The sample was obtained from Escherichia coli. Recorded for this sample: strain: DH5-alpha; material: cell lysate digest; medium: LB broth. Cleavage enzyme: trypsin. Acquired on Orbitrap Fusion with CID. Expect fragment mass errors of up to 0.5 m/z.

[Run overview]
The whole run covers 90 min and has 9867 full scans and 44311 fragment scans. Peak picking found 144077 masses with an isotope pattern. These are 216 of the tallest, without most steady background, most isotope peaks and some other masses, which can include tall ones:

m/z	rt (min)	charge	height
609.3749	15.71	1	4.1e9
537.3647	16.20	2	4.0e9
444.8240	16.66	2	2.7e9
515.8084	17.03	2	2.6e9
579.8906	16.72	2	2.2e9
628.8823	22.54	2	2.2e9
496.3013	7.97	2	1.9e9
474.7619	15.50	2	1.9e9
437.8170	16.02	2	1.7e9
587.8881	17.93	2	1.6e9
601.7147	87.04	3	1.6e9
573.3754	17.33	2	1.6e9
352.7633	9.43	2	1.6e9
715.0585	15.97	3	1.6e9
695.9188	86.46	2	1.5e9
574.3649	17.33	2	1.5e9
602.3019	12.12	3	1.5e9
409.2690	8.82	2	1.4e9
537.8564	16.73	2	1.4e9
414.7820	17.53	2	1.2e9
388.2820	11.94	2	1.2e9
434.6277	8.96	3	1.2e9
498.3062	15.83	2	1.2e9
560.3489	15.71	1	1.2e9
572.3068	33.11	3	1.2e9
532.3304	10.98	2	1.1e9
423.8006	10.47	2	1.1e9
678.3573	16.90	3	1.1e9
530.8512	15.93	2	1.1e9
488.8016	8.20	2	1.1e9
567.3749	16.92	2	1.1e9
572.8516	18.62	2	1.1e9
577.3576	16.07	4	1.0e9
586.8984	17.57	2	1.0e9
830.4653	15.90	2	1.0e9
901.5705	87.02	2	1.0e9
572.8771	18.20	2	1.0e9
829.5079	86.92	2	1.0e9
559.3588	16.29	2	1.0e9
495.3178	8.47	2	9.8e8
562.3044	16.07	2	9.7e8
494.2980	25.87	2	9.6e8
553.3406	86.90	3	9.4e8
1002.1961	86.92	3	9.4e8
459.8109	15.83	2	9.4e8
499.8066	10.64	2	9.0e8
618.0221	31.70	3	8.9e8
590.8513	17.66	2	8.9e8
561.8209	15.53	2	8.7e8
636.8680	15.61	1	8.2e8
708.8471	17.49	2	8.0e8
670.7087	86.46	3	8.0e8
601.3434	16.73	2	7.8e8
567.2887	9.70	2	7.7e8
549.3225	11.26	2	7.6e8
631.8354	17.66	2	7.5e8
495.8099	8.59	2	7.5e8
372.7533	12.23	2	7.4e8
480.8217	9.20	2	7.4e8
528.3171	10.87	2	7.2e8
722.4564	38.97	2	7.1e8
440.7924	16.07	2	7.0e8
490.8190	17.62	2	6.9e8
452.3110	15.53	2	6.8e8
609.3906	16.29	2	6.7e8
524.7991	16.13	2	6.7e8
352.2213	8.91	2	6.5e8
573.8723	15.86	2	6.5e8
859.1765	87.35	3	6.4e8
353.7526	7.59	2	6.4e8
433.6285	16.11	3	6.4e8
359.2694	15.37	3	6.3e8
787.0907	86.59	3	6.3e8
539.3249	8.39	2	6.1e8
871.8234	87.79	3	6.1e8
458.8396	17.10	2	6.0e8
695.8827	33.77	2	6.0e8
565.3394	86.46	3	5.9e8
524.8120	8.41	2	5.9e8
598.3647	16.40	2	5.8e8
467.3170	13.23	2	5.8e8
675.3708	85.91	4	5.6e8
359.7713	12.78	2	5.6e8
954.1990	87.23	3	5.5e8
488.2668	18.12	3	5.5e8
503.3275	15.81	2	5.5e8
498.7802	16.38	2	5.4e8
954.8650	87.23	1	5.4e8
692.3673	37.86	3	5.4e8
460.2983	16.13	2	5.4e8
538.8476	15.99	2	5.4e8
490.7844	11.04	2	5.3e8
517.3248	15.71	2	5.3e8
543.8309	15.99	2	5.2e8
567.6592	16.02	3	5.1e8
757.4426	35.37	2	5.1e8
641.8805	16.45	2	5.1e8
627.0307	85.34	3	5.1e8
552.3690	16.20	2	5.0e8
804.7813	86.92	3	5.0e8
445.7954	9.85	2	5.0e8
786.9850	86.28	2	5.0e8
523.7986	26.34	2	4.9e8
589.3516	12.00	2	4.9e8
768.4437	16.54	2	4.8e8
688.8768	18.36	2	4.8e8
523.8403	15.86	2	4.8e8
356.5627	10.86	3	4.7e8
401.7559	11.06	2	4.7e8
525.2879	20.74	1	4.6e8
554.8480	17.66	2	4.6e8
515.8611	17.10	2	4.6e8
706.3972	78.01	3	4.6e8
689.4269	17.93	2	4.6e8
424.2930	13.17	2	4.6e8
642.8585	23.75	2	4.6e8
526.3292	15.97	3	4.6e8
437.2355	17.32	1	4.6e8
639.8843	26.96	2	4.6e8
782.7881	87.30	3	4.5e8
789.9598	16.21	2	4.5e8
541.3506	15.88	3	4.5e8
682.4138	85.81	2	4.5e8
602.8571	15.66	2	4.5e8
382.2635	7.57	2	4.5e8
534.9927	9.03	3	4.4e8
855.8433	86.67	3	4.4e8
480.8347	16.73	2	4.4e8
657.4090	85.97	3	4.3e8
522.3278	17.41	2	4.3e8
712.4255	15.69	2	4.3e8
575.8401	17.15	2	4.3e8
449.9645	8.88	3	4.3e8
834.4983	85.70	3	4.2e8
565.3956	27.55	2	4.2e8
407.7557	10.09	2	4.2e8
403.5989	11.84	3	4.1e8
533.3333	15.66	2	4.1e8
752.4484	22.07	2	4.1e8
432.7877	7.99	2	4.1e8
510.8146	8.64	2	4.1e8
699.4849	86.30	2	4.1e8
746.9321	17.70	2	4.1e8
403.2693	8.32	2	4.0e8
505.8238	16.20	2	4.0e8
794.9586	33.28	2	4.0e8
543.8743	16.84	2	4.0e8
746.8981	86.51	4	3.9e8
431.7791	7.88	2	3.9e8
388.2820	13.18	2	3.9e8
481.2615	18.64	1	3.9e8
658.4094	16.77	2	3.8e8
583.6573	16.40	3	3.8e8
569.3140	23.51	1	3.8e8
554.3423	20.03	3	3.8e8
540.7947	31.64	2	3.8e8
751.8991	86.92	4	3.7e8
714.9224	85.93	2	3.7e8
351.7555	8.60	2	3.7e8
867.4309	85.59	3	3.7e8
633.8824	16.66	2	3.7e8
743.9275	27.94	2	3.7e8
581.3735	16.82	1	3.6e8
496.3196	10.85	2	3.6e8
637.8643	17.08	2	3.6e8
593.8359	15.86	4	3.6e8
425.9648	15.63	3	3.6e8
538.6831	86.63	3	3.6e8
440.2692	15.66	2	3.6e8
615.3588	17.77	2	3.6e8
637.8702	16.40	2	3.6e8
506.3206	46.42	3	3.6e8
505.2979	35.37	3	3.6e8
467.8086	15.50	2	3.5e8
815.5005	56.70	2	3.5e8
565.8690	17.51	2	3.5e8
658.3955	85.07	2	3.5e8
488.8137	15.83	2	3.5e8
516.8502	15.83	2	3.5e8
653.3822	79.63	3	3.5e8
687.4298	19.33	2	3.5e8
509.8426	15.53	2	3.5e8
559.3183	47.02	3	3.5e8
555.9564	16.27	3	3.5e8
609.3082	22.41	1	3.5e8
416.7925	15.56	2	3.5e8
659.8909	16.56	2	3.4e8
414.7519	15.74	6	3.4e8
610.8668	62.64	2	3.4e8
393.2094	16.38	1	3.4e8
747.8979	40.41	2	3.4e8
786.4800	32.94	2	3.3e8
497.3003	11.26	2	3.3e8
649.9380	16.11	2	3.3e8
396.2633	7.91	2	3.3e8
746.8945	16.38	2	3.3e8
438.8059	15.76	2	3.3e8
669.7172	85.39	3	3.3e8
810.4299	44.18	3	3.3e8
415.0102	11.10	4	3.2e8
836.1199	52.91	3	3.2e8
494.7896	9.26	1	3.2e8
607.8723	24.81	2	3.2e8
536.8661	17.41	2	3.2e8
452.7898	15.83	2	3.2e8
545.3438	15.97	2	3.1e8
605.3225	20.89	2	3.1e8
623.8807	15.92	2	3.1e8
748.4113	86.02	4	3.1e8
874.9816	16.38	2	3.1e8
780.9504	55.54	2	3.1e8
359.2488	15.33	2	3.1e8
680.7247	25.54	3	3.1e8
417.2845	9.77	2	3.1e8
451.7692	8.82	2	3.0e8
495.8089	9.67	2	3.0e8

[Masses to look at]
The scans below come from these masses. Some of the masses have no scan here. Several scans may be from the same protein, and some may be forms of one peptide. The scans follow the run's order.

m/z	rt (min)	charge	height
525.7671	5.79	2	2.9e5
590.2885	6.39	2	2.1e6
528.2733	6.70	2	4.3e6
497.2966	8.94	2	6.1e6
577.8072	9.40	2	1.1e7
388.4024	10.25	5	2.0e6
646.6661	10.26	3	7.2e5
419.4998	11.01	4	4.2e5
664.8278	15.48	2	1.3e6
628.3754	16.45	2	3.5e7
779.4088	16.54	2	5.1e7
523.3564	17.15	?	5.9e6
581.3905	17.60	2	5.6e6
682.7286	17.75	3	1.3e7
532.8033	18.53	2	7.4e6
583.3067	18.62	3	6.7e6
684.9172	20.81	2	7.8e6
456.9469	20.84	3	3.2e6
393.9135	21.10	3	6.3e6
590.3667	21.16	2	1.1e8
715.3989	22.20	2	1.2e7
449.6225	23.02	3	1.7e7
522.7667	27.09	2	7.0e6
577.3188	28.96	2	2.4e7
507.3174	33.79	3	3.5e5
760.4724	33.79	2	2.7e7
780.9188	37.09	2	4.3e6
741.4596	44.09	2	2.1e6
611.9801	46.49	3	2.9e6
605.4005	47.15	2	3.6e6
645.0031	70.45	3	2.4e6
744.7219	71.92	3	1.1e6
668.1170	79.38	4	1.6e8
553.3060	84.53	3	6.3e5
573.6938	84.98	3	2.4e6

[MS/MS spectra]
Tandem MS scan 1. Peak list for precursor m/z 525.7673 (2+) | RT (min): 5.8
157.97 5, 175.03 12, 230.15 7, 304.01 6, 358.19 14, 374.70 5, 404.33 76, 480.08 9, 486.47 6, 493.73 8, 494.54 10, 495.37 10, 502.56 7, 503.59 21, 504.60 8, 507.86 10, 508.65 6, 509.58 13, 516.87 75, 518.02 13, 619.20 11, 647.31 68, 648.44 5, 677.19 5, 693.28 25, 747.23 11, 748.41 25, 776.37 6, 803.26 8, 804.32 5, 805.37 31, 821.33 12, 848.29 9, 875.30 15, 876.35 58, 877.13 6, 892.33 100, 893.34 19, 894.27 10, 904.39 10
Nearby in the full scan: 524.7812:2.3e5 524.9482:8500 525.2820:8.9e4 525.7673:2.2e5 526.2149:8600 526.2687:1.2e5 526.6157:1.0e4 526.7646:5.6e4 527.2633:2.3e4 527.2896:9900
Fragment ions: y(1)+ +R = 175.03 | y(4)+ +TGA = 404.33 | y(6)+ +C(cam)E = 693.28 | b(1)+ +(tmt)-Q = 358.19 | b(3)+ +C(cam)E = 647.31 | b(4)+ +T = 748.41 | b(5)+ +G = 805.37 | b(6)+ +A = 876.35 | a(3)+ = 619.20 | p-H2O++ = 516.87 | b(3)+ 13C = 648.44
Best hit: (tmt)-QC(cam)ETGAR (99%)

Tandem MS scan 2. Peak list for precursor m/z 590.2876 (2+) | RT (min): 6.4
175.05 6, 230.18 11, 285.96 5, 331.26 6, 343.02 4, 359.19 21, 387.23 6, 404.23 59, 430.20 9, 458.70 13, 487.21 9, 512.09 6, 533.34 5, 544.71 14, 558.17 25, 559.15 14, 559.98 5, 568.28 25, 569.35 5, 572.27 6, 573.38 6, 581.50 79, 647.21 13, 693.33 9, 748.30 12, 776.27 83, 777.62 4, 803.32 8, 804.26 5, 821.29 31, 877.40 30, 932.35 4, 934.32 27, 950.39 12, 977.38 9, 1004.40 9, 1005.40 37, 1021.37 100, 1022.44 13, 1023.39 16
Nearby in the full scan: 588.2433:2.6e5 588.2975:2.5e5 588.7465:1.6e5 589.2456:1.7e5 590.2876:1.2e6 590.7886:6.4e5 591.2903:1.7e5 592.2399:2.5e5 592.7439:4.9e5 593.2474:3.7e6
Compared with scan 1, this peptide measures about 129.04 Da heavier. Shared peaks include that scan's y(1)+, y(4)+ and y(6)+. Shifted by that mass: scan 1's b(1)+ to 487.21 (b(2)+ here), b(3)+ to 776.27 (b(4)+ here), b(4)+ to 877.40 (b(5)+ here), b(5)+ to 934.32 (b(6)+ here), b(6)+ to 1005.40 (b(7)+ here).
Fragment ions: y(1)+ +R = 175.05 | y(4)+ +TGA = 404.23 | y(5)+ +E = 533.34 | y(6)+ +C(cam) = 693.33 | y(7)+ +Q = 821.29 | b(1)+ +(tmt)-E = 359.19 | b(2)+ +Q = 487.21 | b(3)+ +C(cam) = 647.21 | b(4)+ +E = 776.27 | b(5)+ +T = 877.40 | b(6)+ +G = 934.32 | b(7)+ +A = 1005.40 | y(4)-NH3+ = 387.23 | y(7)-H2O+ = 803.32 | a(1)+ = 331.26 | a(4)+ = 748.30 | a(7)+ = 977.38 | p-H2O++ = 581.50
Best hit: (tmt)-EQC(cam)ETGAR (99%)

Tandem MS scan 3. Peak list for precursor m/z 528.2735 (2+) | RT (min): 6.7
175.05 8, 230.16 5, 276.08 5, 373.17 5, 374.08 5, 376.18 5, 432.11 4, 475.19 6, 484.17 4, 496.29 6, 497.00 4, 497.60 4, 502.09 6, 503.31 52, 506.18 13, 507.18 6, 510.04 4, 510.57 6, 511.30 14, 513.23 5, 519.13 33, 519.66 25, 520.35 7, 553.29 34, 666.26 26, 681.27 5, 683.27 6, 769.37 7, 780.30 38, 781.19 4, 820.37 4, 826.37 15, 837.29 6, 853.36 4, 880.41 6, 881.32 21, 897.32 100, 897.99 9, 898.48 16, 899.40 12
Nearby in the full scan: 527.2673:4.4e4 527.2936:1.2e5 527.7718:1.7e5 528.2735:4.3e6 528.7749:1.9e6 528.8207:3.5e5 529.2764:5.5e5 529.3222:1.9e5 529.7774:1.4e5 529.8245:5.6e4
Fragment ions: y(1)+ +R = 175.05 | y(2)+ +T = 276.08 | y(4)+ +YN = 553.29 | y(6)+ +SE = 769.37 | b(2)+ +(tmt)-GS = 374.08 | b(3)+ +E = 503.31 | b(4)+ +Y = 666.26 | b(5)+ +N = 780.30 | b(6)+ +T = 881.32 | y(3)-NH3+ = 373.17 | a(3)+ = 475.19 | a(6)+ = 853.36 | p-H2O++ = 519.13 | b(5)+ 13C = 781.19
Best hit: (tmt)-GSEYNTR (99%)

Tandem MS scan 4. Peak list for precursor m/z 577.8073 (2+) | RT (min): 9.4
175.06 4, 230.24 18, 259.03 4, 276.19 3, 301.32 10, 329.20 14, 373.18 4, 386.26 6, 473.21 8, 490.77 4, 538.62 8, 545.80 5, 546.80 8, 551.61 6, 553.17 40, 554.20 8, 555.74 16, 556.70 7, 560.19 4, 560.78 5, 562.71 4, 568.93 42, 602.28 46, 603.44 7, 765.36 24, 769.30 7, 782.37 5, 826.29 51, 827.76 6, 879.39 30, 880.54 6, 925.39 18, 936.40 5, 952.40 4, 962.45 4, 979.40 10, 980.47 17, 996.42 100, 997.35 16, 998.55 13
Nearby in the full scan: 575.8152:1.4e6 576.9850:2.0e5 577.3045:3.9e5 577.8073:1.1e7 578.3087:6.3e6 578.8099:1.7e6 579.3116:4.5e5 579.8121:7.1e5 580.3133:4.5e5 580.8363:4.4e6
Compared with scan 3, the neutral mass is about 99.07 Da heavier. The peaks in common include that scan's y(1)+, y(2)+, y(4)+ and y(6)+. Shifted by that mass: that scan's b(2)+ to 473.21 (b(3)+ here), b(3)+ to 602.28 (b(4)+ here), b(4)+ to 765.36 (b(5)+ here), b(5)+ to 879.39 (b(6)+ here), b(6)+ to 980.47 (b(7)+ here).
Fragment ions: y(1)+ +R = 175.06 | y(2)+ +T = 276.19 | y(4)+ +YN = 553.17 | y(6)+ +SE = 769.30 | y(7)+ +G = 826.29 | b(1)+ +(tmt)-V = 329.20 | b(2)+ +G = 386.26 | b(3)+ +S = 473.21 | b(4)+ +E = 602.28 | b(5)+ +Y = 765.36 | b(6)+ +N = 879.39 | b(7)+ +T = 980.47 | y(2)-NH3+ = 259.03 | y(3)-NH3+ = 373.18 | b(7)-H2O+ = 962.45 | a(1)+ = 301.32 | a(7)+ = 952.40 | p-H2O++ = 568.93 | y(4)+ 13C = 554.20 | b(4)+ 13C = 603.44 | b(6)+ 13C = 880.54
Best hit: (tmt)-VGSEYNTR (99%)

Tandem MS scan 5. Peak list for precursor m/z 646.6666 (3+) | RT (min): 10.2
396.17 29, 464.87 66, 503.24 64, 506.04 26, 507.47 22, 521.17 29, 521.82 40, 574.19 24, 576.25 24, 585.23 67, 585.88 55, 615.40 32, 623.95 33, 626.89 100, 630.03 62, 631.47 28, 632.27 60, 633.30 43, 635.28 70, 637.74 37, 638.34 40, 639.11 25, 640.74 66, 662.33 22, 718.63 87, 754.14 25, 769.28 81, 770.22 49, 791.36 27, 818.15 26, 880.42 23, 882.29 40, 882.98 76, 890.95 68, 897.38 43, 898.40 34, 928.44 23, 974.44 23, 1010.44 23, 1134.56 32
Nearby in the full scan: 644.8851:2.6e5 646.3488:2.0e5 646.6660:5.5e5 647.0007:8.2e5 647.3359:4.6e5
Fragment ions: y(4)+ = 503.24 | y(5)+ +E = 632.27 | y(6)+ +H = 769.28 | y(7)+ +Q = 897.38 | y(8)+ +L = 1010.44 | y(8)++ = 506.04 | y(9)++ +H = 574.19 | b(3)+ +(tmt)-RFE = 662.33 | b(4)+ +E = 791.36 | b(4)++ = 396.17 | b(5)+ +H = 928.44 | b(5)++ = 464.87 | b(6)++ +L = 521.17 | b(7)++ +Q = 585.23 | b(9)++ +HE = 718.63 | b(10)++ +A = 754.14 | b(11)++ +Q = 818.15 | b(12)++ +E = 882.29 | y(7)-NH3+ = 880.42 | b(7)-H2O++ = 576.25 | p-H2O+++ = 640.74 | y(6)+ 13C = 770.22
Best hit: (tmt)-RFEEHLQHEAQER (99%)

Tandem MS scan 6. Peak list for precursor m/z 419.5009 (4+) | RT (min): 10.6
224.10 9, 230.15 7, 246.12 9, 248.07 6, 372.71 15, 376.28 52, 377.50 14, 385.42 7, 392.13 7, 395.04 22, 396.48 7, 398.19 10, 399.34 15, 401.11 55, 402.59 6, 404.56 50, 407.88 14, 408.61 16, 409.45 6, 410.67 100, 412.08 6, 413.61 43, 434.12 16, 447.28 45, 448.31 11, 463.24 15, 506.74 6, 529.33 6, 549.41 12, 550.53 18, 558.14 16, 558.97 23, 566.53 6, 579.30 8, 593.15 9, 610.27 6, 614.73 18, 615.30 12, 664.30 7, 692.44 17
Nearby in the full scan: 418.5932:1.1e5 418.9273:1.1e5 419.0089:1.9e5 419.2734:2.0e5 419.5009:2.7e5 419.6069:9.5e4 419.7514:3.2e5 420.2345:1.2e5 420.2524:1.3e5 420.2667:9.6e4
Fragment ions: none
Best hit: not identified

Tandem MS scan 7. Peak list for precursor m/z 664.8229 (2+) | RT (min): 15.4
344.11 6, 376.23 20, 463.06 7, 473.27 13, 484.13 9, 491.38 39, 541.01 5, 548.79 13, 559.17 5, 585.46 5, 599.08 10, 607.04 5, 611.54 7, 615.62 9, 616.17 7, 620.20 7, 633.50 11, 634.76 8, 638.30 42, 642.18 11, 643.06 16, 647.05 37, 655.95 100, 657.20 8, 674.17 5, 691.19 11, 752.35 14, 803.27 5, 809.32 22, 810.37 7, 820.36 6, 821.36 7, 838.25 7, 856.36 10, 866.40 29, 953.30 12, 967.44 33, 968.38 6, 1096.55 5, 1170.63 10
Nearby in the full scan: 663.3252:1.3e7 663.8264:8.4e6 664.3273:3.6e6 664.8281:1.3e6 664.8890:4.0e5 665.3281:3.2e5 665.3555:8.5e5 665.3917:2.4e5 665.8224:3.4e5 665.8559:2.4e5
Fragment ions: y(1)+ +K(tmt) = 376.23 | y(2)+ +D = 491.38 | y(3)+ +F = 638.30 | y(4)+ +N = 752.35 | y(5)+ +G = 809.32 | y(6)+ +G = 866.40 | y(7)+ +T = 967.44 | y(7)++ = 484.13 | y(8)+ +E = 1096.55 | y(8)++ = 548.79 | b(4)+ = 463.06 | b(7)+ +GGN = 691.19 | b(8)+ +F = 838.25 | b(9)+ +D = 953.30 | y(2)-H2O+ = 473.27 | b(3)-H2O+ = 344.11 | b(6)-H2O+ = 559.17 | b(7)-NH3+ = 674.17 | b(8)-H2O+ = 820.36 | b(8)-NH3+ = 821.36 | p-H2O++ = 655.95 | y(7)+ 13C = 968.38
Best hit: MTETGGNFDK(tmt) (99%)

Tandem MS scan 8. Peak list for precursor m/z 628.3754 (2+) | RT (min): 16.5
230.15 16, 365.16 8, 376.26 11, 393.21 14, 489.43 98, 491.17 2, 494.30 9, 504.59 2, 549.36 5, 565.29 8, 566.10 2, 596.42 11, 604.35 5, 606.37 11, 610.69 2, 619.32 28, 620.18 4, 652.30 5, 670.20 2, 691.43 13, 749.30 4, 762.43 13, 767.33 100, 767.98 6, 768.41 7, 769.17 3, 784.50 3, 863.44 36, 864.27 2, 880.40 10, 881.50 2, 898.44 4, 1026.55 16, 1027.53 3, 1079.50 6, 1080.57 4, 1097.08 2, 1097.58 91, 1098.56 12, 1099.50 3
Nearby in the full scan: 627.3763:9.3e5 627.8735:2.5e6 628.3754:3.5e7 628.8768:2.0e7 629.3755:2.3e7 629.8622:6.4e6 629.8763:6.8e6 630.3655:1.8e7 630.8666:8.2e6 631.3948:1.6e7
Fragment ions: y(1)+ +K(tmt) = 376.26 | y(2)+ +L = 489.43 | y(3)+ +D = 604.35 | y(4)+ +S = 691.43 | y(5)+ +A = 762.43 | y(6)+ +T = 863.44 | b(1)+ +(tmt)-Y = 393.21 | b(2)+ +T = 494.30 | b(3)+ +A = 565.29 | b(4)+ +S = 652.30 | b(5)+ +D = 767.33 | b(6)+ +L = 880.40 | b(5)-H2O+ = 749.30 | a(1)+ = 365.16 | p-H2O++ = 619.32 | b(3)+ 13C = 566.10 | y(6)+ 13C = 864.27 | b(6)+ 13C = 881.50
Best hit: (tmt)-YTASDLK(tmt) (99%)

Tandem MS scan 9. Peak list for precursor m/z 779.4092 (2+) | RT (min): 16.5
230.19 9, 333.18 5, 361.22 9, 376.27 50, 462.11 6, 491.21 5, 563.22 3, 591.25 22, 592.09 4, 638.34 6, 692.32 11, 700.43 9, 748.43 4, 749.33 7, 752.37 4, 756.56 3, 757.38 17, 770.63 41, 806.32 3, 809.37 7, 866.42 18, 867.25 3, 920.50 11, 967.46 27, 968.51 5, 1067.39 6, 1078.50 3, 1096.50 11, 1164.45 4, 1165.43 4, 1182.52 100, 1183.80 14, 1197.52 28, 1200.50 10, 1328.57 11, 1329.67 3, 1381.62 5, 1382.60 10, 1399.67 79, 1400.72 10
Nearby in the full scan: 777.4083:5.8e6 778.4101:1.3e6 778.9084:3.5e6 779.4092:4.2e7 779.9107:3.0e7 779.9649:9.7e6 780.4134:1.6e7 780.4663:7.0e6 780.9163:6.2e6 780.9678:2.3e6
Relative to scan 7, this peptide measures about 229.17 Da heavier. Shared peaks include scan 7's y(1)+, y(2)+, y(3)+, y(4)+, y(5)+, y(6)+, y(7)+ and y(8)+. Moved by the same mass: that scan's b(4)+ to 692.32, b(7)+ to 920.50, b(8)+ to 1067.39, b(9)+ to 1182.52.
Fragment ions: y(1)+ +K(tmt) = 376.27 | y(2)+ +D = 491.21 | y(3)+ +F = 638.34 | y(4)+ +N = 752.37 | y(5)+ +G = 809.37 | y(6)+ +G = 866.42 | y(7)+ +T = 967.46 | y(8)+ +E = 1096.50 | y(9)+ +T = 1197.52 | b(1)+ +(tmt)-M = 361.22 | b(2)+ +T = 462.11 | b(3)+ +E = 591.25 | b(4)+ +T = 692.32 | b(5)+ +G = 749.33 | b(6)+ +G = 806.32 | b(7)+ +N = 920.50 | b(8)+ +F = 1067.39 | b(9)+ +D = 1182.52 | y(8)-H2O+ = 1078.50 | b(9)-H2O+ = 1164.45 | b(9)-NH3+ = 1165.43 | a(1)+ = 333.18 | a(3)+ = 563.22 | p-H2O++ = 770.63 | b(3)+ 13C = 592.09 | y(6)+ 13C = 867.25 | y(7)+ 13C = 968.51
Best hit: (tmt)-MTETGGNFDK(tmt) (99%)

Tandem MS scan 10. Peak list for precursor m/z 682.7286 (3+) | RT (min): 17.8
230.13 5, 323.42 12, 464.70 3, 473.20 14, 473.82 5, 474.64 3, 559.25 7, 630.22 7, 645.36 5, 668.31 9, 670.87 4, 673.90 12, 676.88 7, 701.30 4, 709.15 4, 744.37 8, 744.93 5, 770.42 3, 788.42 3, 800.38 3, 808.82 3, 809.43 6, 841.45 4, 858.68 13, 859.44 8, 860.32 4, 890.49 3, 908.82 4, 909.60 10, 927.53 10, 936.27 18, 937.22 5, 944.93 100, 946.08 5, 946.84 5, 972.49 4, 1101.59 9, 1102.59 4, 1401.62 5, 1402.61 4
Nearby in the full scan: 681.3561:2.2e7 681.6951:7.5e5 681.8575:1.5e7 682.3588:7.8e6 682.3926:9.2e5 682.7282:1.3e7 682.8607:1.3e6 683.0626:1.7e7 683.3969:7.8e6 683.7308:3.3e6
Fragment ions: y(3)+ +LK(tmt)R = 645.36 | y(3)++ = 323.42 | y(12)++ = 744.37 | y(13)++ +E = 808.82 | y(14)++ +V = 858.68 | b(3)+ +(tmt)-TVE = 559.25 | b(4)+ +A = 630.22 | b(5)+ +A = 701.30 | b(6)+ +S = 788.42 | b(8)+ +AL = 972.49 | b(9)+ +E = 1101.59 | b(12)+ +QGD = 1401.62 | b(14)++ +LK(tmt) = 936.27 | b(6)-H2O+ = 770.42 | b(7)-H2O+ = 841.45 | y(6)++ or y(11)+++ = 473.20 | y(6)-H2O+ or b(14)-H2O++ = 927.53 | p-H2O+++ = 676.88 | b(9)+ 13C = 1102.59 | b(12)+ 13C = 1402.61
Best hit: (tmt)-TVEAASALEQGDLK(tmt)R (99%)

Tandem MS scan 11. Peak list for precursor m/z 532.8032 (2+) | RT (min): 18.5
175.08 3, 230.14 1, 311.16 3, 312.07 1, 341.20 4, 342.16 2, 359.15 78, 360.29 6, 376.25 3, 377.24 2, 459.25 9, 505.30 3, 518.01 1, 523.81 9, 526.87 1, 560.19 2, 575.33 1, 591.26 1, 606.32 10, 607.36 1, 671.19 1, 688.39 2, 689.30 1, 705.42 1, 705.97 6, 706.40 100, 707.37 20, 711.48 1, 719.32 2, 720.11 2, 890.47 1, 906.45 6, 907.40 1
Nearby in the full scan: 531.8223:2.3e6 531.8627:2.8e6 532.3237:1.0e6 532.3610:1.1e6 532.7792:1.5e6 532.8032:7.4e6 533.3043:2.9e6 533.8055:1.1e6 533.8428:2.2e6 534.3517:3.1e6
Fragment ions: y(1)+ +R = 175.08 | y(3)+ +PS = 359.15 | b(1)+ +(tmt)-F = 377.24 | b(4)+ +TID = 706.40 | b(6)+ +PS = 890.47 | y(3)-H2O+ = 341.20 | p-H2O++ = 523.81 | y(3)+ 13C = 360.29 | b(4)+ 13C = 707.37
Best hit: (tmt)-FTIDPSR (95%)

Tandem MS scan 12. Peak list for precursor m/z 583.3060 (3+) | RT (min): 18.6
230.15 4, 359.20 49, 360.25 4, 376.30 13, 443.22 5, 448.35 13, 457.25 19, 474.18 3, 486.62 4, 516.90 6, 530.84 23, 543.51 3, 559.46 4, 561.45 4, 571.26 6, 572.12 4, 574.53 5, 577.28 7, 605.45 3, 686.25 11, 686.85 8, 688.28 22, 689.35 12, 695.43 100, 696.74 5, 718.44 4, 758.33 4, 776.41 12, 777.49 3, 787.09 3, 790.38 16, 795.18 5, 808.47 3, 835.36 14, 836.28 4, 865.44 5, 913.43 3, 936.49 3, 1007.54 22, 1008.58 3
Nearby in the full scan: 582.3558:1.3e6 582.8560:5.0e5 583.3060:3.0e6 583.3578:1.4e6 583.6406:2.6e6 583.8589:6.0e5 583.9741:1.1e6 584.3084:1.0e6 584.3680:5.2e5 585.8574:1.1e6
Fragment ions: y(3)+ +PSR = 359.20 | y(4)+ +D = 474.18 | y(6)+ +TI = 688.28 | y(7)+ +F = 835.36 | y(8)++ +H = 486.62 | b(5)+ = 776.41 | b(6)+ +H = 913.43 | b(6)++ = 457.25 | b(7)++ +F = 530.84 | b(10)++ +TID = 695.43 | b(5)-H2O+ = 758.33 | b(6)-H2O++ = 448.35 | b(10)-H2O++ = 686.25 | y(3)+ 13C = 360.25 | b(5)+ 13C = 777.49 | y(7)+ 13C = 836.28
Best hit: (tmt)-QTMVSHFTIDPSR (98%)

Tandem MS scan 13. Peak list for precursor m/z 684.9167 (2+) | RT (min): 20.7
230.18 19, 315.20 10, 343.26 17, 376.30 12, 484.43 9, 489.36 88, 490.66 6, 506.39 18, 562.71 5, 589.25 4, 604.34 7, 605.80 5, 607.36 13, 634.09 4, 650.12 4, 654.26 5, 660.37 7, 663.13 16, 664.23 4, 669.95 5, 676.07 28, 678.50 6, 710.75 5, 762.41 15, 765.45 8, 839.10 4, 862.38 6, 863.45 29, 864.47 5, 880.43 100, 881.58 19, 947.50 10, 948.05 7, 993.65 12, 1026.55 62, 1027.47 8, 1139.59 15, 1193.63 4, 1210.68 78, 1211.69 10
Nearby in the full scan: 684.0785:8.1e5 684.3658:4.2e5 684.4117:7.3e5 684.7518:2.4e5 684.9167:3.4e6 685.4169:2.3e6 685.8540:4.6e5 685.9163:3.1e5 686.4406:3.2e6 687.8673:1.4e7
Against scan 8, this peptide measures about 113.08 Da heavier. Recurring here: scan 8's y(1)+, y(2)+, y(3)+, y(5)+ and y(6)+. Shifted by that mass: scan 8's b(1)+ to 506.39 (b(2)+ here), b(2)+ to 607.36 (b(3)+ here), b(3)+ to 678.50 (b(4)+ here), b(4)+ to 765.45 (b(5)+ here), b(5)+ to 880.43 (b(6)+ here).
Fragment ions: y(1)+ +K(tmt) = 376.30 | y(2)+ +L = 489.36 | y(3)+ +D = 604.34 | y(5)+ +AS = 762.41 | y(6)+ +T = 863.45 | y(7)+ +Y = 1026.55 | b(1)+ +(tmt)-I = 343.26 | b(2)+ +Y = 506.39 | b(3)+ +T = 607.36 | b(4)+ +A = 678.50 | b(5)+ +S = 765.45 | b(6)+ +D = 880.43 | b(7)+ +L = 993.65 | b(3)-H2O+ = 589.25 | b(4)-H2O+ = 660.37 | b(6)-H2O+ = 862.38 | a(1)+ = 315.20 | p-H2O++ = 676.07 | y(6)+ 13C = 864.47 | b(6)+ 13C = 881.58 | y(7)+ 13C = 1027.47
Best hit: (tmt)-IYTASDLK(tmt) (99%)

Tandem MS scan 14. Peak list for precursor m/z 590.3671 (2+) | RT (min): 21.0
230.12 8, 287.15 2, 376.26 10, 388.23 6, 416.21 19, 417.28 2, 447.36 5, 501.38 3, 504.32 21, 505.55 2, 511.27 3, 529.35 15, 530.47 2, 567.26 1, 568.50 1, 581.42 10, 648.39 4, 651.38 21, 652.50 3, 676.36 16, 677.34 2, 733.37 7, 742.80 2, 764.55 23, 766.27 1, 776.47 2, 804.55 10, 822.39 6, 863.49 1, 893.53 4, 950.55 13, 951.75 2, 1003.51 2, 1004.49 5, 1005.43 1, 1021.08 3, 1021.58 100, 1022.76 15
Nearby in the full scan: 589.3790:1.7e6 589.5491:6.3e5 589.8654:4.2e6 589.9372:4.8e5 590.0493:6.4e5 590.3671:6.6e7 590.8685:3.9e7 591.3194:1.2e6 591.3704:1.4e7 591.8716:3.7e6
Fragment ions: y(1)+ +K(tmt) = 376.26 | y(2)+ +A = 447.36 | y(3)+ +G = 504.32 | y(4)+ +F = 651.38 | y(5)+ +L = 764.55 | y(6)+ +E = 893.53 | b(1)+ +(tmt)-G = 287.15 | b(2)+ +E = 416.21 | b(3)+ +L = 529.35 | b(4)+ +F = 676.36 | b(5)+ +G = 733.37 | b(6)+ +A = 804.55 | b(3)-H2O+ = 511.27 | a(2)+ = 388.23 | a(3)+ = 501.38 | a(4)+ = 648.39 | a(6)+ = 776.47 | p-H2O++ = 581.42 | b(2)+ 13C = 417.28 | b(3)+ 13C = 530.47 | y(4)+ 13C = 652.50 | b(4)+ 13C = 677.34
Best hit: (tmt)-GELFGAK(tmt) (99%)

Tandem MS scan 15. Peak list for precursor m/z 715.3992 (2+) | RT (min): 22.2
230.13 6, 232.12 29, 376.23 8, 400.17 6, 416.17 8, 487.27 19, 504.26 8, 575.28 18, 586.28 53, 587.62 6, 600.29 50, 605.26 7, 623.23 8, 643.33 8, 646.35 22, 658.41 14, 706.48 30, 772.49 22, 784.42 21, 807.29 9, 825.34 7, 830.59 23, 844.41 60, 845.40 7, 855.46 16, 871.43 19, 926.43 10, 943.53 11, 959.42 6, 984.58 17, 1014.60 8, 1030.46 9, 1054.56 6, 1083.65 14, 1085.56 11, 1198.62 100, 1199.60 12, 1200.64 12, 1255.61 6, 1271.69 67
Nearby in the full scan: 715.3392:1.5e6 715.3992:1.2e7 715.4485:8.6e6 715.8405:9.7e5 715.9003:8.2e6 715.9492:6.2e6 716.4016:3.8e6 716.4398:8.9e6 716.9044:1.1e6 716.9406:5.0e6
Fragment ions: y(2)+ +GR = 232.12 | y(6)+ = 658.41 | y(8)+ +GE = 844.41 | y(9)+ +D = 959.42 | y(10)+ +A = 1030.46 | b(2)+ +(tmt)-GL = 400.17 | b(4)+ +AD = 586.28 | b(5)+ +G = 643.33 | b(6)+ +E = 772.49 | b(7)+ +V = 871.43 | b(8)+ +L = 984.58 | b(9)+ +V = 1083.65 | b(10)+ +D = 1198.62 | b(11)+ +G = 1255.61 | p-H2O++ = 706.48 | y(8)+ 13C = 845.40 | b(10)+ 13C = 1199.60
Best hit: (tmt)-GLADGEVLVDGR (99%)

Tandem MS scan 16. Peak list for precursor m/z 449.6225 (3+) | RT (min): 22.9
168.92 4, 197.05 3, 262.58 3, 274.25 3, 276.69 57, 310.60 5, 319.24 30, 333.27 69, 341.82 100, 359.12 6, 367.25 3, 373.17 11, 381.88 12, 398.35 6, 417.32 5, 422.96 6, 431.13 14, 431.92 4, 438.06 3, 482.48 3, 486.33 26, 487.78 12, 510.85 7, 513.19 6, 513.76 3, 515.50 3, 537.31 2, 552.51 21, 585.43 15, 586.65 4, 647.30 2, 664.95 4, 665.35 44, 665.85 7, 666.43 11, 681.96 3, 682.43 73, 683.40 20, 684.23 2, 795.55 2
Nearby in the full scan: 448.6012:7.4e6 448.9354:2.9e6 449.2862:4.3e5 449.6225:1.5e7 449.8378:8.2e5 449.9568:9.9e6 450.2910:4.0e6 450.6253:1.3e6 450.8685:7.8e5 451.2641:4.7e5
Fragment ions: y(2)+ +VR = 274.25 | y(3)+ +V = 373.17 | y(4)+ +L = 486.33 | y(5)+ +V = 585.43 | y(6)+ +P = 682.43 | y(6)++ = 341.82 | y(7)+ +L = 795.55 | y(7)++ = 398.35 | b(1)+ +(tmt)-H = 367.25 | b(3)+ +AN = 552.51 | b(3)++ = 276.69 | b(4)+ +L = 665.35 | b(4)++ = 333.27 | b(5)++ +P = 381.88 | b(6)++ +V = 431.13 | b(7)++ +L = 487.78 | b(8)++ +V = 537.31 | b(4)-H2O+ = 647.30 | y(6)+ 13C = 683.40
Best hit: (tmt)-HANLPVLVVR (99%)

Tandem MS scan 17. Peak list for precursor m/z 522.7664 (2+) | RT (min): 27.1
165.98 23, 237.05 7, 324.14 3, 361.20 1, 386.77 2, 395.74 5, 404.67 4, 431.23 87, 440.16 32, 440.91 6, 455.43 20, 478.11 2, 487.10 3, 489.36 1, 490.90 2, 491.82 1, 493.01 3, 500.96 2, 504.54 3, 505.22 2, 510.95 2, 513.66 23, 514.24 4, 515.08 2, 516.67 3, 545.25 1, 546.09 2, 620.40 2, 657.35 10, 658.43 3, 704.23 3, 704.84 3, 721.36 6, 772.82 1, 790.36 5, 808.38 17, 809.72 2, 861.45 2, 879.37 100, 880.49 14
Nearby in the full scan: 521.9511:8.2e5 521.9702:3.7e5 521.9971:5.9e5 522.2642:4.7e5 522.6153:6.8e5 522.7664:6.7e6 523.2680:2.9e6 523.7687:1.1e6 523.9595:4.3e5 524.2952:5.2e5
Fragment ions: y(1)+ +F = 165.98 | y(2)+ +A = 237.05 | y(3)+ +S = 324.14 | b(2)+ +(tmt)-FQ = 505.22 | b(4)+ +DT = 721.36 | b(5)+ +S = 808.38 | b(6)+ +A = 879.37 | b(2)-H2O+ = 487.10 | b(4)-NH3+ = 704.23 | b(5)-H2O+ = 790.36 | b(6)-H2O+ = 861.45 | p-H2O++ = 513.66 | b(6)+ 13C = 880.49
Best hit: (tmt)-FQDTSAF (99%)

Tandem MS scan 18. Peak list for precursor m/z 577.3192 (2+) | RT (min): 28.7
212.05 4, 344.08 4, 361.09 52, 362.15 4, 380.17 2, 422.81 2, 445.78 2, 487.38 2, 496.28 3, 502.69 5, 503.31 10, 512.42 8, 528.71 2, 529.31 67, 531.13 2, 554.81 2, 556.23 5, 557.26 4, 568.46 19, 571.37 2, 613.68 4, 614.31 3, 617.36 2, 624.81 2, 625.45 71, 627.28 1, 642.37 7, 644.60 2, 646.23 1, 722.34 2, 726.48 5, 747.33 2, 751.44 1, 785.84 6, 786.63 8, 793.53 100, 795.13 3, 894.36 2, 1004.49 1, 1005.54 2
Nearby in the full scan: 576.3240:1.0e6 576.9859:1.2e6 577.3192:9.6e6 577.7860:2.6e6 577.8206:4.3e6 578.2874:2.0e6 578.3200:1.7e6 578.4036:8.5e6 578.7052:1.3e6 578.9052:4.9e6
Fragment ions: y(3)+ +PNM = 361.09 | y(5)+ +PA = 529.31 | y(6)+ +L = 642.37 | b(3)+ +(tmt)-GPQ = 512.42 | b(4)+ +L = 625.45 | b(6)+ +PA = 793.53 | y(3)-NH3+ = 344.08 | p-H2O++ = 568.46 | y(3)+ 13C = 362.15
Best hit: (tmt)-GPQLPAPNM (99%)

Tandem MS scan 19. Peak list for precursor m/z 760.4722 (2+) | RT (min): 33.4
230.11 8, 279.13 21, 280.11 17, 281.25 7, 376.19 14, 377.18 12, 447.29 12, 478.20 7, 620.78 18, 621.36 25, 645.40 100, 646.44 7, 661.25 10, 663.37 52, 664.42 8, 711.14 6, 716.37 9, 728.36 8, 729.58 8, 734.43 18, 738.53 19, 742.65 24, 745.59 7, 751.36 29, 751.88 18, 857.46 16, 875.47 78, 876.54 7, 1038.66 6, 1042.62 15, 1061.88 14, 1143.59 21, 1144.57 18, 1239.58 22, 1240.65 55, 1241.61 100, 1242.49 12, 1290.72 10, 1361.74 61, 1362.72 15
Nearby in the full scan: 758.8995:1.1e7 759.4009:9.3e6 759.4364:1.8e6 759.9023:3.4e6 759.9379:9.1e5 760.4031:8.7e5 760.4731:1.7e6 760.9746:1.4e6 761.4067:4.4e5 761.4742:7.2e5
Fragment ions: y(1)+ +K(tmt) = 376.19 | y(2)+ +A = 447.29 | y(4)+ +PT = 645.40 | y(8)+ = 1042.62 | y(9)+ +T = 1143.59 | b(1)+ +(tmt)-F = 377.18 | b(2)+ +T = 478.20 | b(4)+ +GQ = 663.37 | b(6)+ +VL = 875.47 | a(5)+ = 734.43 | y(6)+ or b(6)-H2O+ = 857.46 | p-H2O++ = 751.36 | b(4)+ 13C = 664.42 | b(6)+ 13C = 876.54
Best hit: (tmt)-FTGQVLPTAK(tmt) (99%)

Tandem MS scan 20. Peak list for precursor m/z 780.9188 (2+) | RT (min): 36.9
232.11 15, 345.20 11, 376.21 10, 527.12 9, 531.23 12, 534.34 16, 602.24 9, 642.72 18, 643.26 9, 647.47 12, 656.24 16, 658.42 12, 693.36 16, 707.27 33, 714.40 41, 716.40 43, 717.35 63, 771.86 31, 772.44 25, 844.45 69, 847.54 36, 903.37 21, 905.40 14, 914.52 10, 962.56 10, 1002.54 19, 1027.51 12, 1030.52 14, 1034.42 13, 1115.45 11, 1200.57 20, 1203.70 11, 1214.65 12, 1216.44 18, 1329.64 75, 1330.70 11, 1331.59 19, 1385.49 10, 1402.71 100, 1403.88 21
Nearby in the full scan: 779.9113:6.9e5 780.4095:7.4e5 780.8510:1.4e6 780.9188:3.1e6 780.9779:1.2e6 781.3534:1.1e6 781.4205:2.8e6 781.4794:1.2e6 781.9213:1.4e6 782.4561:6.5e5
Against scan 15, the neutral mass is about 131.04 Da heavier. Shared peaks include scan 15's y(2)+, y(6)+, y(8)+ and y(10)+. Shifted by that mass: scan 15's b(2)+ to 531.23 (b(3)+ here), b(4)+ to 717.35 (b(5)+ here), b(6)+ to 903.37 (b(7)+ here), b(7)+ to 1002.54 (b(8)+ here), b(8)+ to 1115.45 (b(9)+ here).
Fragment ions: y(2)+ +GR = 232.11 | y(6)+ = 658.42 | y(8)+ +GE = 844.45 | y(10)+ +AD = 1030.52 | y(12)+ +GL = 1200.57 | b(3)+ +(tmt)-MGL = 531.23 | b(4)+ +A = 602.24 | b(5)+ +D = 717.35 | b(7)+ +GE = 903.37 | b(8)+ +V = 1002.54 | b(9)+ +L = 1115.45 | b(10)+ +V = 1214.65 | b(11)+ +D = 1329.64 | p-H2O++ = 771.86 | b(11)+ 13C = 1330.70
Best hit: (tmt)-MGLADGEVLVDGR (99%)

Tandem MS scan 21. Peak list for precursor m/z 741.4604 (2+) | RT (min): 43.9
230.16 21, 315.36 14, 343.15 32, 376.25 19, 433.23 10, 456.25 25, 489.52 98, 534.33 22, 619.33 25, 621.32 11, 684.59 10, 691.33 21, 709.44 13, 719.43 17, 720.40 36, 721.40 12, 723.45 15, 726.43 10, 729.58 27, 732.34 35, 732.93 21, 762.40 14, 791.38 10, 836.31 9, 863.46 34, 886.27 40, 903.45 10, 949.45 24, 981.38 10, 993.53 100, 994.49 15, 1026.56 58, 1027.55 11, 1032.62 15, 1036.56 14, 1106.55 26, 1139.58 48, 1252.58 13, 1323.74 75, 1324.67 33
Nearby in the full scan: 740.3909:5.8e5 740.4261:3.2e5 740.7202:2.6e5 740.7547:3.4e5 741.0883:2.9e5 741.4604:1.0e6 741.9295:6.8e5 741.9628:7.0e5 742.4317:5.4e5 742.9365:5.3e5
Against scan 13, this peptide measures about 113.09 Da heavier. Shared peaks include scan 13's b(1)+, y(1)+, y(5)+, y(6)+ and y(7)+. Moved by the same mass: that scan's b(2)+ to 619.33 (b(3)+ here), b(3)+ to 720.40 (b(4)+ here), b(4)+ to 791.38 (b(5)+ here), b(6)+ to 993.53 (b(7)+ here), b(7)+ to 1106.55 (b(8)+ here).
Fragment ions: y(1)+ +K(tmt) = 376.25 | y(4)+ +SDL = 691.33 | y(5)+ +A = 762.40 | y(6)+ +T = 863.46 | y(7)+ +Y = 1026.56 | y(8)+ +I = 1139.58 | b(1)+ +(tmt)-L = 343.15 | b(2)+ +I = 456.25 | b(3)+ +Y = 619.33 | b(4)+ +T = 720.40 | b(5)+ +A = 791.38 | b(7)+ +SD = 993.53 | b(8)+ +L = 1106.55 | p-H2O++ = 732.34 | b(4)+ 13C = 721.40 | b(7)+ 13C = 994.49 | y(7)+ 13C = 1027.55
Best hit: (tmt)-LIYTASDLK(tmt) (99%)

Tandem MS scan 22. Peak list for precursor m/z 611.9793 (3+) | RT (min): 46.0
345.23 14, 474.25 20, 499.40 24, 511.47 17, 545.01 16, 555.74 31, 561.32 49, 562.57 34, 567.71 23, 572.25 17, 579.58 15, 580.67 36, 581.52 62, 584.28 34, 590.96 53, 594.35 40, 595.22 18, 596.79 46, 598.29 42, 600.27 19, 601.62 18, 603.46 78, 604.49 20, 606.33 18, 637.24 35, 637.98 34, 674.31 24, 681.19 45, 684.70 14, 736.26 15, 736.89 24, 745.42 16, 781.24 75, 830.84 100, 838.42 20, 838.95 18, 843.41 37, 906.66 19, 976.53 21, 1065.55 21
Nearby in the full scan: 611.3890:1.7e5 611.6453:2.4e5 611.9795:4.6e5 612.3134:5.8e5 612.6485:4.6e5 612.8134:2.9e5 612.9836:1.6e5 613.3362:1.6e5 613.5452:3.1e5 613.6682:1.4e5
Fragment ions: y(3)+ +AVR = 345.23 | y(4)+ +E = 474.25 | y(5)+ +S = 561.32 | y(6)+ +L = 674.31 | b(9)++ = 580.67 | b(10)++ +L = 637.24 | b(11)++ +S = 681.19 | b(13)++ +EA = 781.24 | b(14)++ +V = 830.84 | b(12)-H2O++ = 736.26 | y(7)+ or b(12)++ = 745.42 | p-H2O+++ = 606.33
Best hit: (tmt)-LNEMAADDALSEAVR (90%)

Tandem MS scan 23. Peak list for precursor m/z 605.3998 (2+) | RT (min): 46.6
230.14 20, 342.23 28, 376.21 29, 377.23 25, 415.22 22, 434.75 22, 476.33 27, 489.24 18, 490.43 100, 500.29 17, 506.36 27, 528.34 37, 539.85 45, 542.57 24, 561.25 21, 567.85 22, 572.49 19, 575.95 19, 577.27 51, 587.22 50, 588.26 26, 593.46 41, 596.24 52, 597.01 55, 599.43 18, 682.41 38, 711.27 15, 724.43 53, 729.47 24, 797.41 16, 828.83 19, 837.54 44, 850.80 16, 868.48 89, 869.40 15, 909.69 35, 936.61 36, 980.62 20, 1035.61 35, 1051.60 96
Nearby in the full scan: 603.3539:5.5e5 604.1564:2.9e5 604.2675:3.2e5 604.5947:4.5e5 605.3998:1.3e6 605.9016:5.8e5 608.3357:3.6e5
Compared with scan 16, this peptide measures about 137.06 Da lighter. The peaks in common include that scan's y(6)+ and y(6)++. Shifted by that mass: scan 16's b(3)+ to 415.22 (b(2)+ here), b(4)+ to 528.34 (b(3)+ here).
Fragment ions: y(6)+ = 682.41 | y(6)++ = 342.23 | y(8)+ +NL = 909.69 | b(2)+ +(tmt)-AN = 415.22 | b(3)+ +L = 528.34 | b(5)+ +PV = 724.43 | b(6)+ +L = 837.54 | b(7)+ +V = 936.61 | b(8)+ +V = 1035.61 | a(3)+ = 500.29 | p-H2O++ = 596.24
Best hit: (tmt)-ANLPVLVVR (99%)

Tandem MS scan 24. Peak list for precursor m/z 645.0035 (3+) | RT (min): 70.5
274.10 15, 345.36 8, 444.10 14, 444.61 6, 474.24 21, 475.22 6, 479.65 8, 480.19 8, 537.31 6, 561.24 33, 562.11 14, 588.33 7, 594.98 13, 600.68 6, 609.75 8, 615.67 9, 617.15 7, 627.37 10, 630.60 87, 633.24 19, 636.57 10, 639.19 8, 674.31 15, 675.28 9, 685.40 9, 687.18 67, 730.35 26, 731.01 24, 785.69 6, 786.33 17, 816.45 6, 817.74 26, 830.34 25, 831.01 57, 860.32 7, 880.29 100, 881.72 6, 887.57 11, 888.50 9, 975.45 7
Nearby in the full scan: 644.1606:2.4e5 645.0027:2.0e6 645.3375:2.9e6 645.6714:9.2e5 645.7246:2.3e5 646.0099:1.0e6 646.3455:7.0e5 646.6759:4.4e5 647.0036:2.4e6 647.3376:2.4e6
Compared with scan 22, the neutral mass is about 99.07 Da heavier. The peaks in common include that scan's y(4)+, y(5)+ and y(6)+. Moved by the same mass, divided by the ion's charge: scan 22's b(9)++ to 630.60 (b(10)++ here), b(10)++ to 687.18 (b(11)++ here), b(11)++ to 730.35 (b(12)++ here), b(13)++ to 830.34 (b(14)++ here), b(14)++ to 880.29 (b(15)++ here).
Fragment ions: y(2)+ +VR = 274.10 | y(4)+ +EA = 474.24 | y(5)+ +S = 561.24 | y(6)+ +L = 674.31 | y(8)+ +DA = 860.32 | y(9)+ +D = 975.45 | b(4)+ = 685.40 | b(5)+ +M = 816.45 | b(6)+ +A = 887.57 | b(8)++ +AD = 537.31 | b(9)++ +D = 594.98 | b(10)++ +A = 630.60 | b(11)++ +L = 687.18 | b(12)++ +S = 730.35 | b(14)++ +EA = 830.34 | b(15)++ +V = 880.29 | p-H2O+++ = 639.19 | y(4)+ 13C = 475.22 | y(5)+ 13C = 562.11 | y(6)+ 13C = 675.28
Best hit: (tmt)-VLNEMAADDALSEAVR (99%)

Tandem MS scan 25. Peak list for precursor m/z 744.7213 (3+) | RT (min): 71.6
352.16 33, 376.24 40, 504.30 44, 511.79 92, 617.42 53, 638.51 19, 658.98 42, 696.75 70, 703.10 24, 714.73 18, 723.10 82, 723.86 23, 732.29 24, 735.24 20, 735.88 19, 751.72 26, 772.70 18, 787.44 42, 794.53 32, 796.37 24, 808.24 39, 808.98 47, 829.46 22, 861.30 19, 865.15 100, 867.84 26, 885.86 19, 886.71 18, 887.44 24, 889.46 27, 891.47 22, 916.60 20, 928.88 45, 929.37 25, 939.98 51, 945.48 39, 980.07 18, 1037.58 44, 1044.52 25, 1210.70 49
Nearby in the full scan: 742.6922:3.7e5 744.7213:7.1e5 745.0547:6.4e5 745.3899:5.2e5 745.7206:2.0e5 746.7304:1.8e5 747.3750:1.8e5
Fragment ions: y(1)+ +K(tmt) = 376.24 | y(2)+ +Q = 504.30 | y(3)+ +L = 617.42 | y(5)+ +GL = 787.44 | y(6)+ +E = 916.60 | y(8)+ +MY = 1210.70 | b(4)++ = 352.16 | b(7)++ +FGD = 511.79 | b(9)++ +MY = 658.98 | b(10)++ +E = 723.10 | b(11)++ +G = 751.72 | b(12)++ +L = 808.24 | b(13)++ +L = 865.15 | b(14)++ +Q = 928.88 | b(6)-H2O+ = 889.46 | b(10)-NH3++ or b(10)-H2O++ = 714.73
Best hit: (tmt)-SRDDFGDMYEGLLQK(tmt) (99%)

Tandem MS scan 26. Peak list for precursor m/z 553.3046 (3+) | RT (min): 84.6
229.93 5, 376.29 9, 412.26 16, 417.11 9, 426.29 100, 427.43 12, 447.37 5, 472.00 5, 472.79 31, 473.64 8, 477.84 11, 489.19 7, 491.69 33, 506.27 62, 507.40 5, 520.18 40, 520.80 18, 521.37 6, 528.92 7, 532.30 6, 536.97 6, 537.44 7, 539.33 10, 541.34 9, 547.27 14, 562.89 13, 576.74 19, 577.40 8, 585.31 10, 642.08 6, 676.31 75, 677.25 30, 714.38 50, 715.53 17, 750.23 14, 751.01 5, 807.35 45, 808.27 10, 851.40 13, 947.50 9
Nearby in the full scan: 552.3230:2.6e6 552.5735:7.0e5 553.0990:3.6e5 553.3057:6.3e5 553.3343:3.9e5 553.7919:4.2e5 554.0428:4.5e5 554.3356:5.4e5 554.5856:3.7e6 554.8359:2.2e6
Fragment ions: none
Best hit: none found

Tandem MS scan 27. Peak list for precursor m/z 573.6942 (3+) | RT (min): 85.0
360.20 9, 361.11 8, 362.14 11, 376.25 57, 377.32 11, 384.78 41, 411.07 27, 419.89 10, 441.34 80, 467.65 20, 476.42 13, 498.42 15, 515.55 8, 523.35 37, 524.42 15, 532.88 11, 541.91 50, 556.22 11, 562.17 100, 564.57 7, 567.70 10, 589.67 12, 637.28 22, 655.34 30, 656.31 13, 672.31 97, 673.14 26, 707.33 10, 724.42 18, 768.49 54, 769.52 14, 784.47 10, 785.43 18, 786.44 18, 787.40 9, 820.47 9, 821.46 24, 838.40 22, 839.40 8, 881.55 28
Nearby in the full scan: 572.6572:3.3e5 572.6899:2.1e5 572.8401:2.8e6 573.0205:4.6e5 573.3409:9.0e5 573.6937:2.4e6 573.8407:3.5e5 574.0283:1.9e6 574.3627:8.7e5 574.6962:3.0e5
Fragment ions: y(1)+ +K(tmt) = 376.25 | y(2)+ +F = 523.35 | y(3)+ +N = 637.28 | y(4)+ +S = 724.42 | y(5)+ +N = 838.40 | y(5)++ = 419.89 | y(6)++ +I = 476.42 | b(5)+ = 655.34 | b(6)+ +I = 768.49 | b(6)++ = 384.78 | b(7)+ +I = 881.55 | b(7)++ = 441.34 | b(8)++ +N = 498.42 | b(9)++ +S = 541.91 | b(11)++ +NF = 672.31 | y(4)-NH3+ = 707.33 | y(7)++ or b(9)-H2O++ = 532.88 | p-H2O+++ = 567.70 | y(1)+ 13C = 377.32 | y(2)+ 13C = 524.42 | b(5)+ 13C = 656.31 | b(6)+ 13C = 769.52 | y(5)+ 13C = 839.40
Best hit: (tmt)-GVAVVIINSNFK(tmt) (99%)

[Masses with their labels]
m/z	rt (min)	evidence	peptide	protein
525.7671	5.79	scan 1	(tmt)-QC(cam)ETGAR	galK
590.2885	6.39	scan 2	(tmt)-EQC(cam)ETGAR	galK
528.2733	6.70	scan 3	(tmt)-GSEYNTR	galK
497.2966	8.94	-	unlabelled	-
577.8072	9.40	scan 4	(tmt)-VGSEYNTR	galK
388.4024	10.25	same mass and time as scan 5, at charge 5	(tmt)-RFEEHLQHEAQER	uspG
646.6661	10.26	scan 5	(tmt)-RFEEHLQHEAQER	uspG
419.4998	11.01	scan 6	unlabelled	-
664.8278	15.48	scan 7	MTETGGNFDK(tmt)	fabA
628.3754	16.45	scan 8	(tmt)-YTASDLK(tmt)	fabA
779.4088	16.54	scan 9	(tmt)-MTETGGNFDK(tmt)	fabA
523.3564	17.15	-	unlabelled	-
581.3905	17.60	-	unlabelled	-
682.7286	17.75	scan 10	(tmt)-TVEAASALEQGDLK(tmt)R	galK
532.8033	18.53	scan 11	(tmt)-FTIDPSR	uspG
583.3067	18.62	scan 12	(tmt)-QTMVSHFTIDPSR	uspG
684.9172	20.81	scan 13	(tmt)-IYTASDLK(tmt)	fabA
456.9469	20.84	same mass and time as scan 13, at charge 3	(tmt)-IYTASDLK(tmt)	fabA
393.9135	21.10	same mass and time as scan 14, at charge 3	(tmt)-GELFGAK(tmt)	fabA
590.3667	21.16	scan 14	(tmt)-GELFGAK(tmt)	fabA
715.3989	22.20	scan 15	(tmt)-GLADGEVLVDGR	fabA
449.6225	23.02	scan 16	(tmt)-HANLPVLVVR	uspG
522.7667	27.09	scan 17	(tmt)-FQDTSAF	fabA
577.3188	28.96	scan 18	(tmt)-GPQLPAPNM	fabA
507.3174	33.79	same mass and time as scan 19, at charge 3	(tmt)-FTGQVLPTAK(tmt)	fabA
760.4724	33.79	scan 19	(tmt)-FTGQVLPTAK(tmt)	fabA
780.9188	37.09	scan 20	(tmt)-MGLADGEVLVDGR	fabA
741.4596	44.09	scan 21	(tmt)-LIYTASDLK(tmt)	fabA
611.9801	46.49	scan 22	(tmt)-LNEMAADDALSEAVR	yaeP
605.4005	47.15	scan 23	(tmt)-ANLPVLVVR	uspG
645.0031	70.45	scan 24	(tmt)-VLNEMAADDALSEAVR	yaeP
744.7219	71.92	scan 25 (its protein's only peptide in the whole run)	(tmt)-SRDDFGDMYEGLLQK(tmt)	hsdM (rests on one peptide)
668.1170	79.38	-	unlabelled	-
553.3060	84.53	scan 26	unlabelled	-
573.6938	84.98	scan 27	(tmt)-GVAVVIINSNFK(tmt)	galK

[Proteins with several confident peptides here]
- Scans 1, 2, 3, 4, 10 and 27: 6 peptides of Galactokinase (galK, P0A6T4). These scans cover residues 204-215, 219-226, 228-235 and 275-289 of its 382 residues.
- Scans 5, 11, 12, 16 and 23: 5 peptides of Universal stress protein UP12 (uspG, P39177). These scans cover residues 57-69, 71-83 and 133-142 of its 142 residues.
- Scans 7, 8, 9, 13, 14, 15, 17, 18, 19, 20 and 21: 10 peptides of 3-hydroxydecanoyl-[acyl-carrier-protein] dehydratase (fabA, P0A6Q4). These scans cover residues 19-34, 43-52, 114-123, 141-162 and 166-172 of its 172 residues.
- Scans 22 and 24: 2 peptides of UPF0253 protein YaeP (yaeP, P0A8K6). These scans cover residues 33-48 of its 66 residues.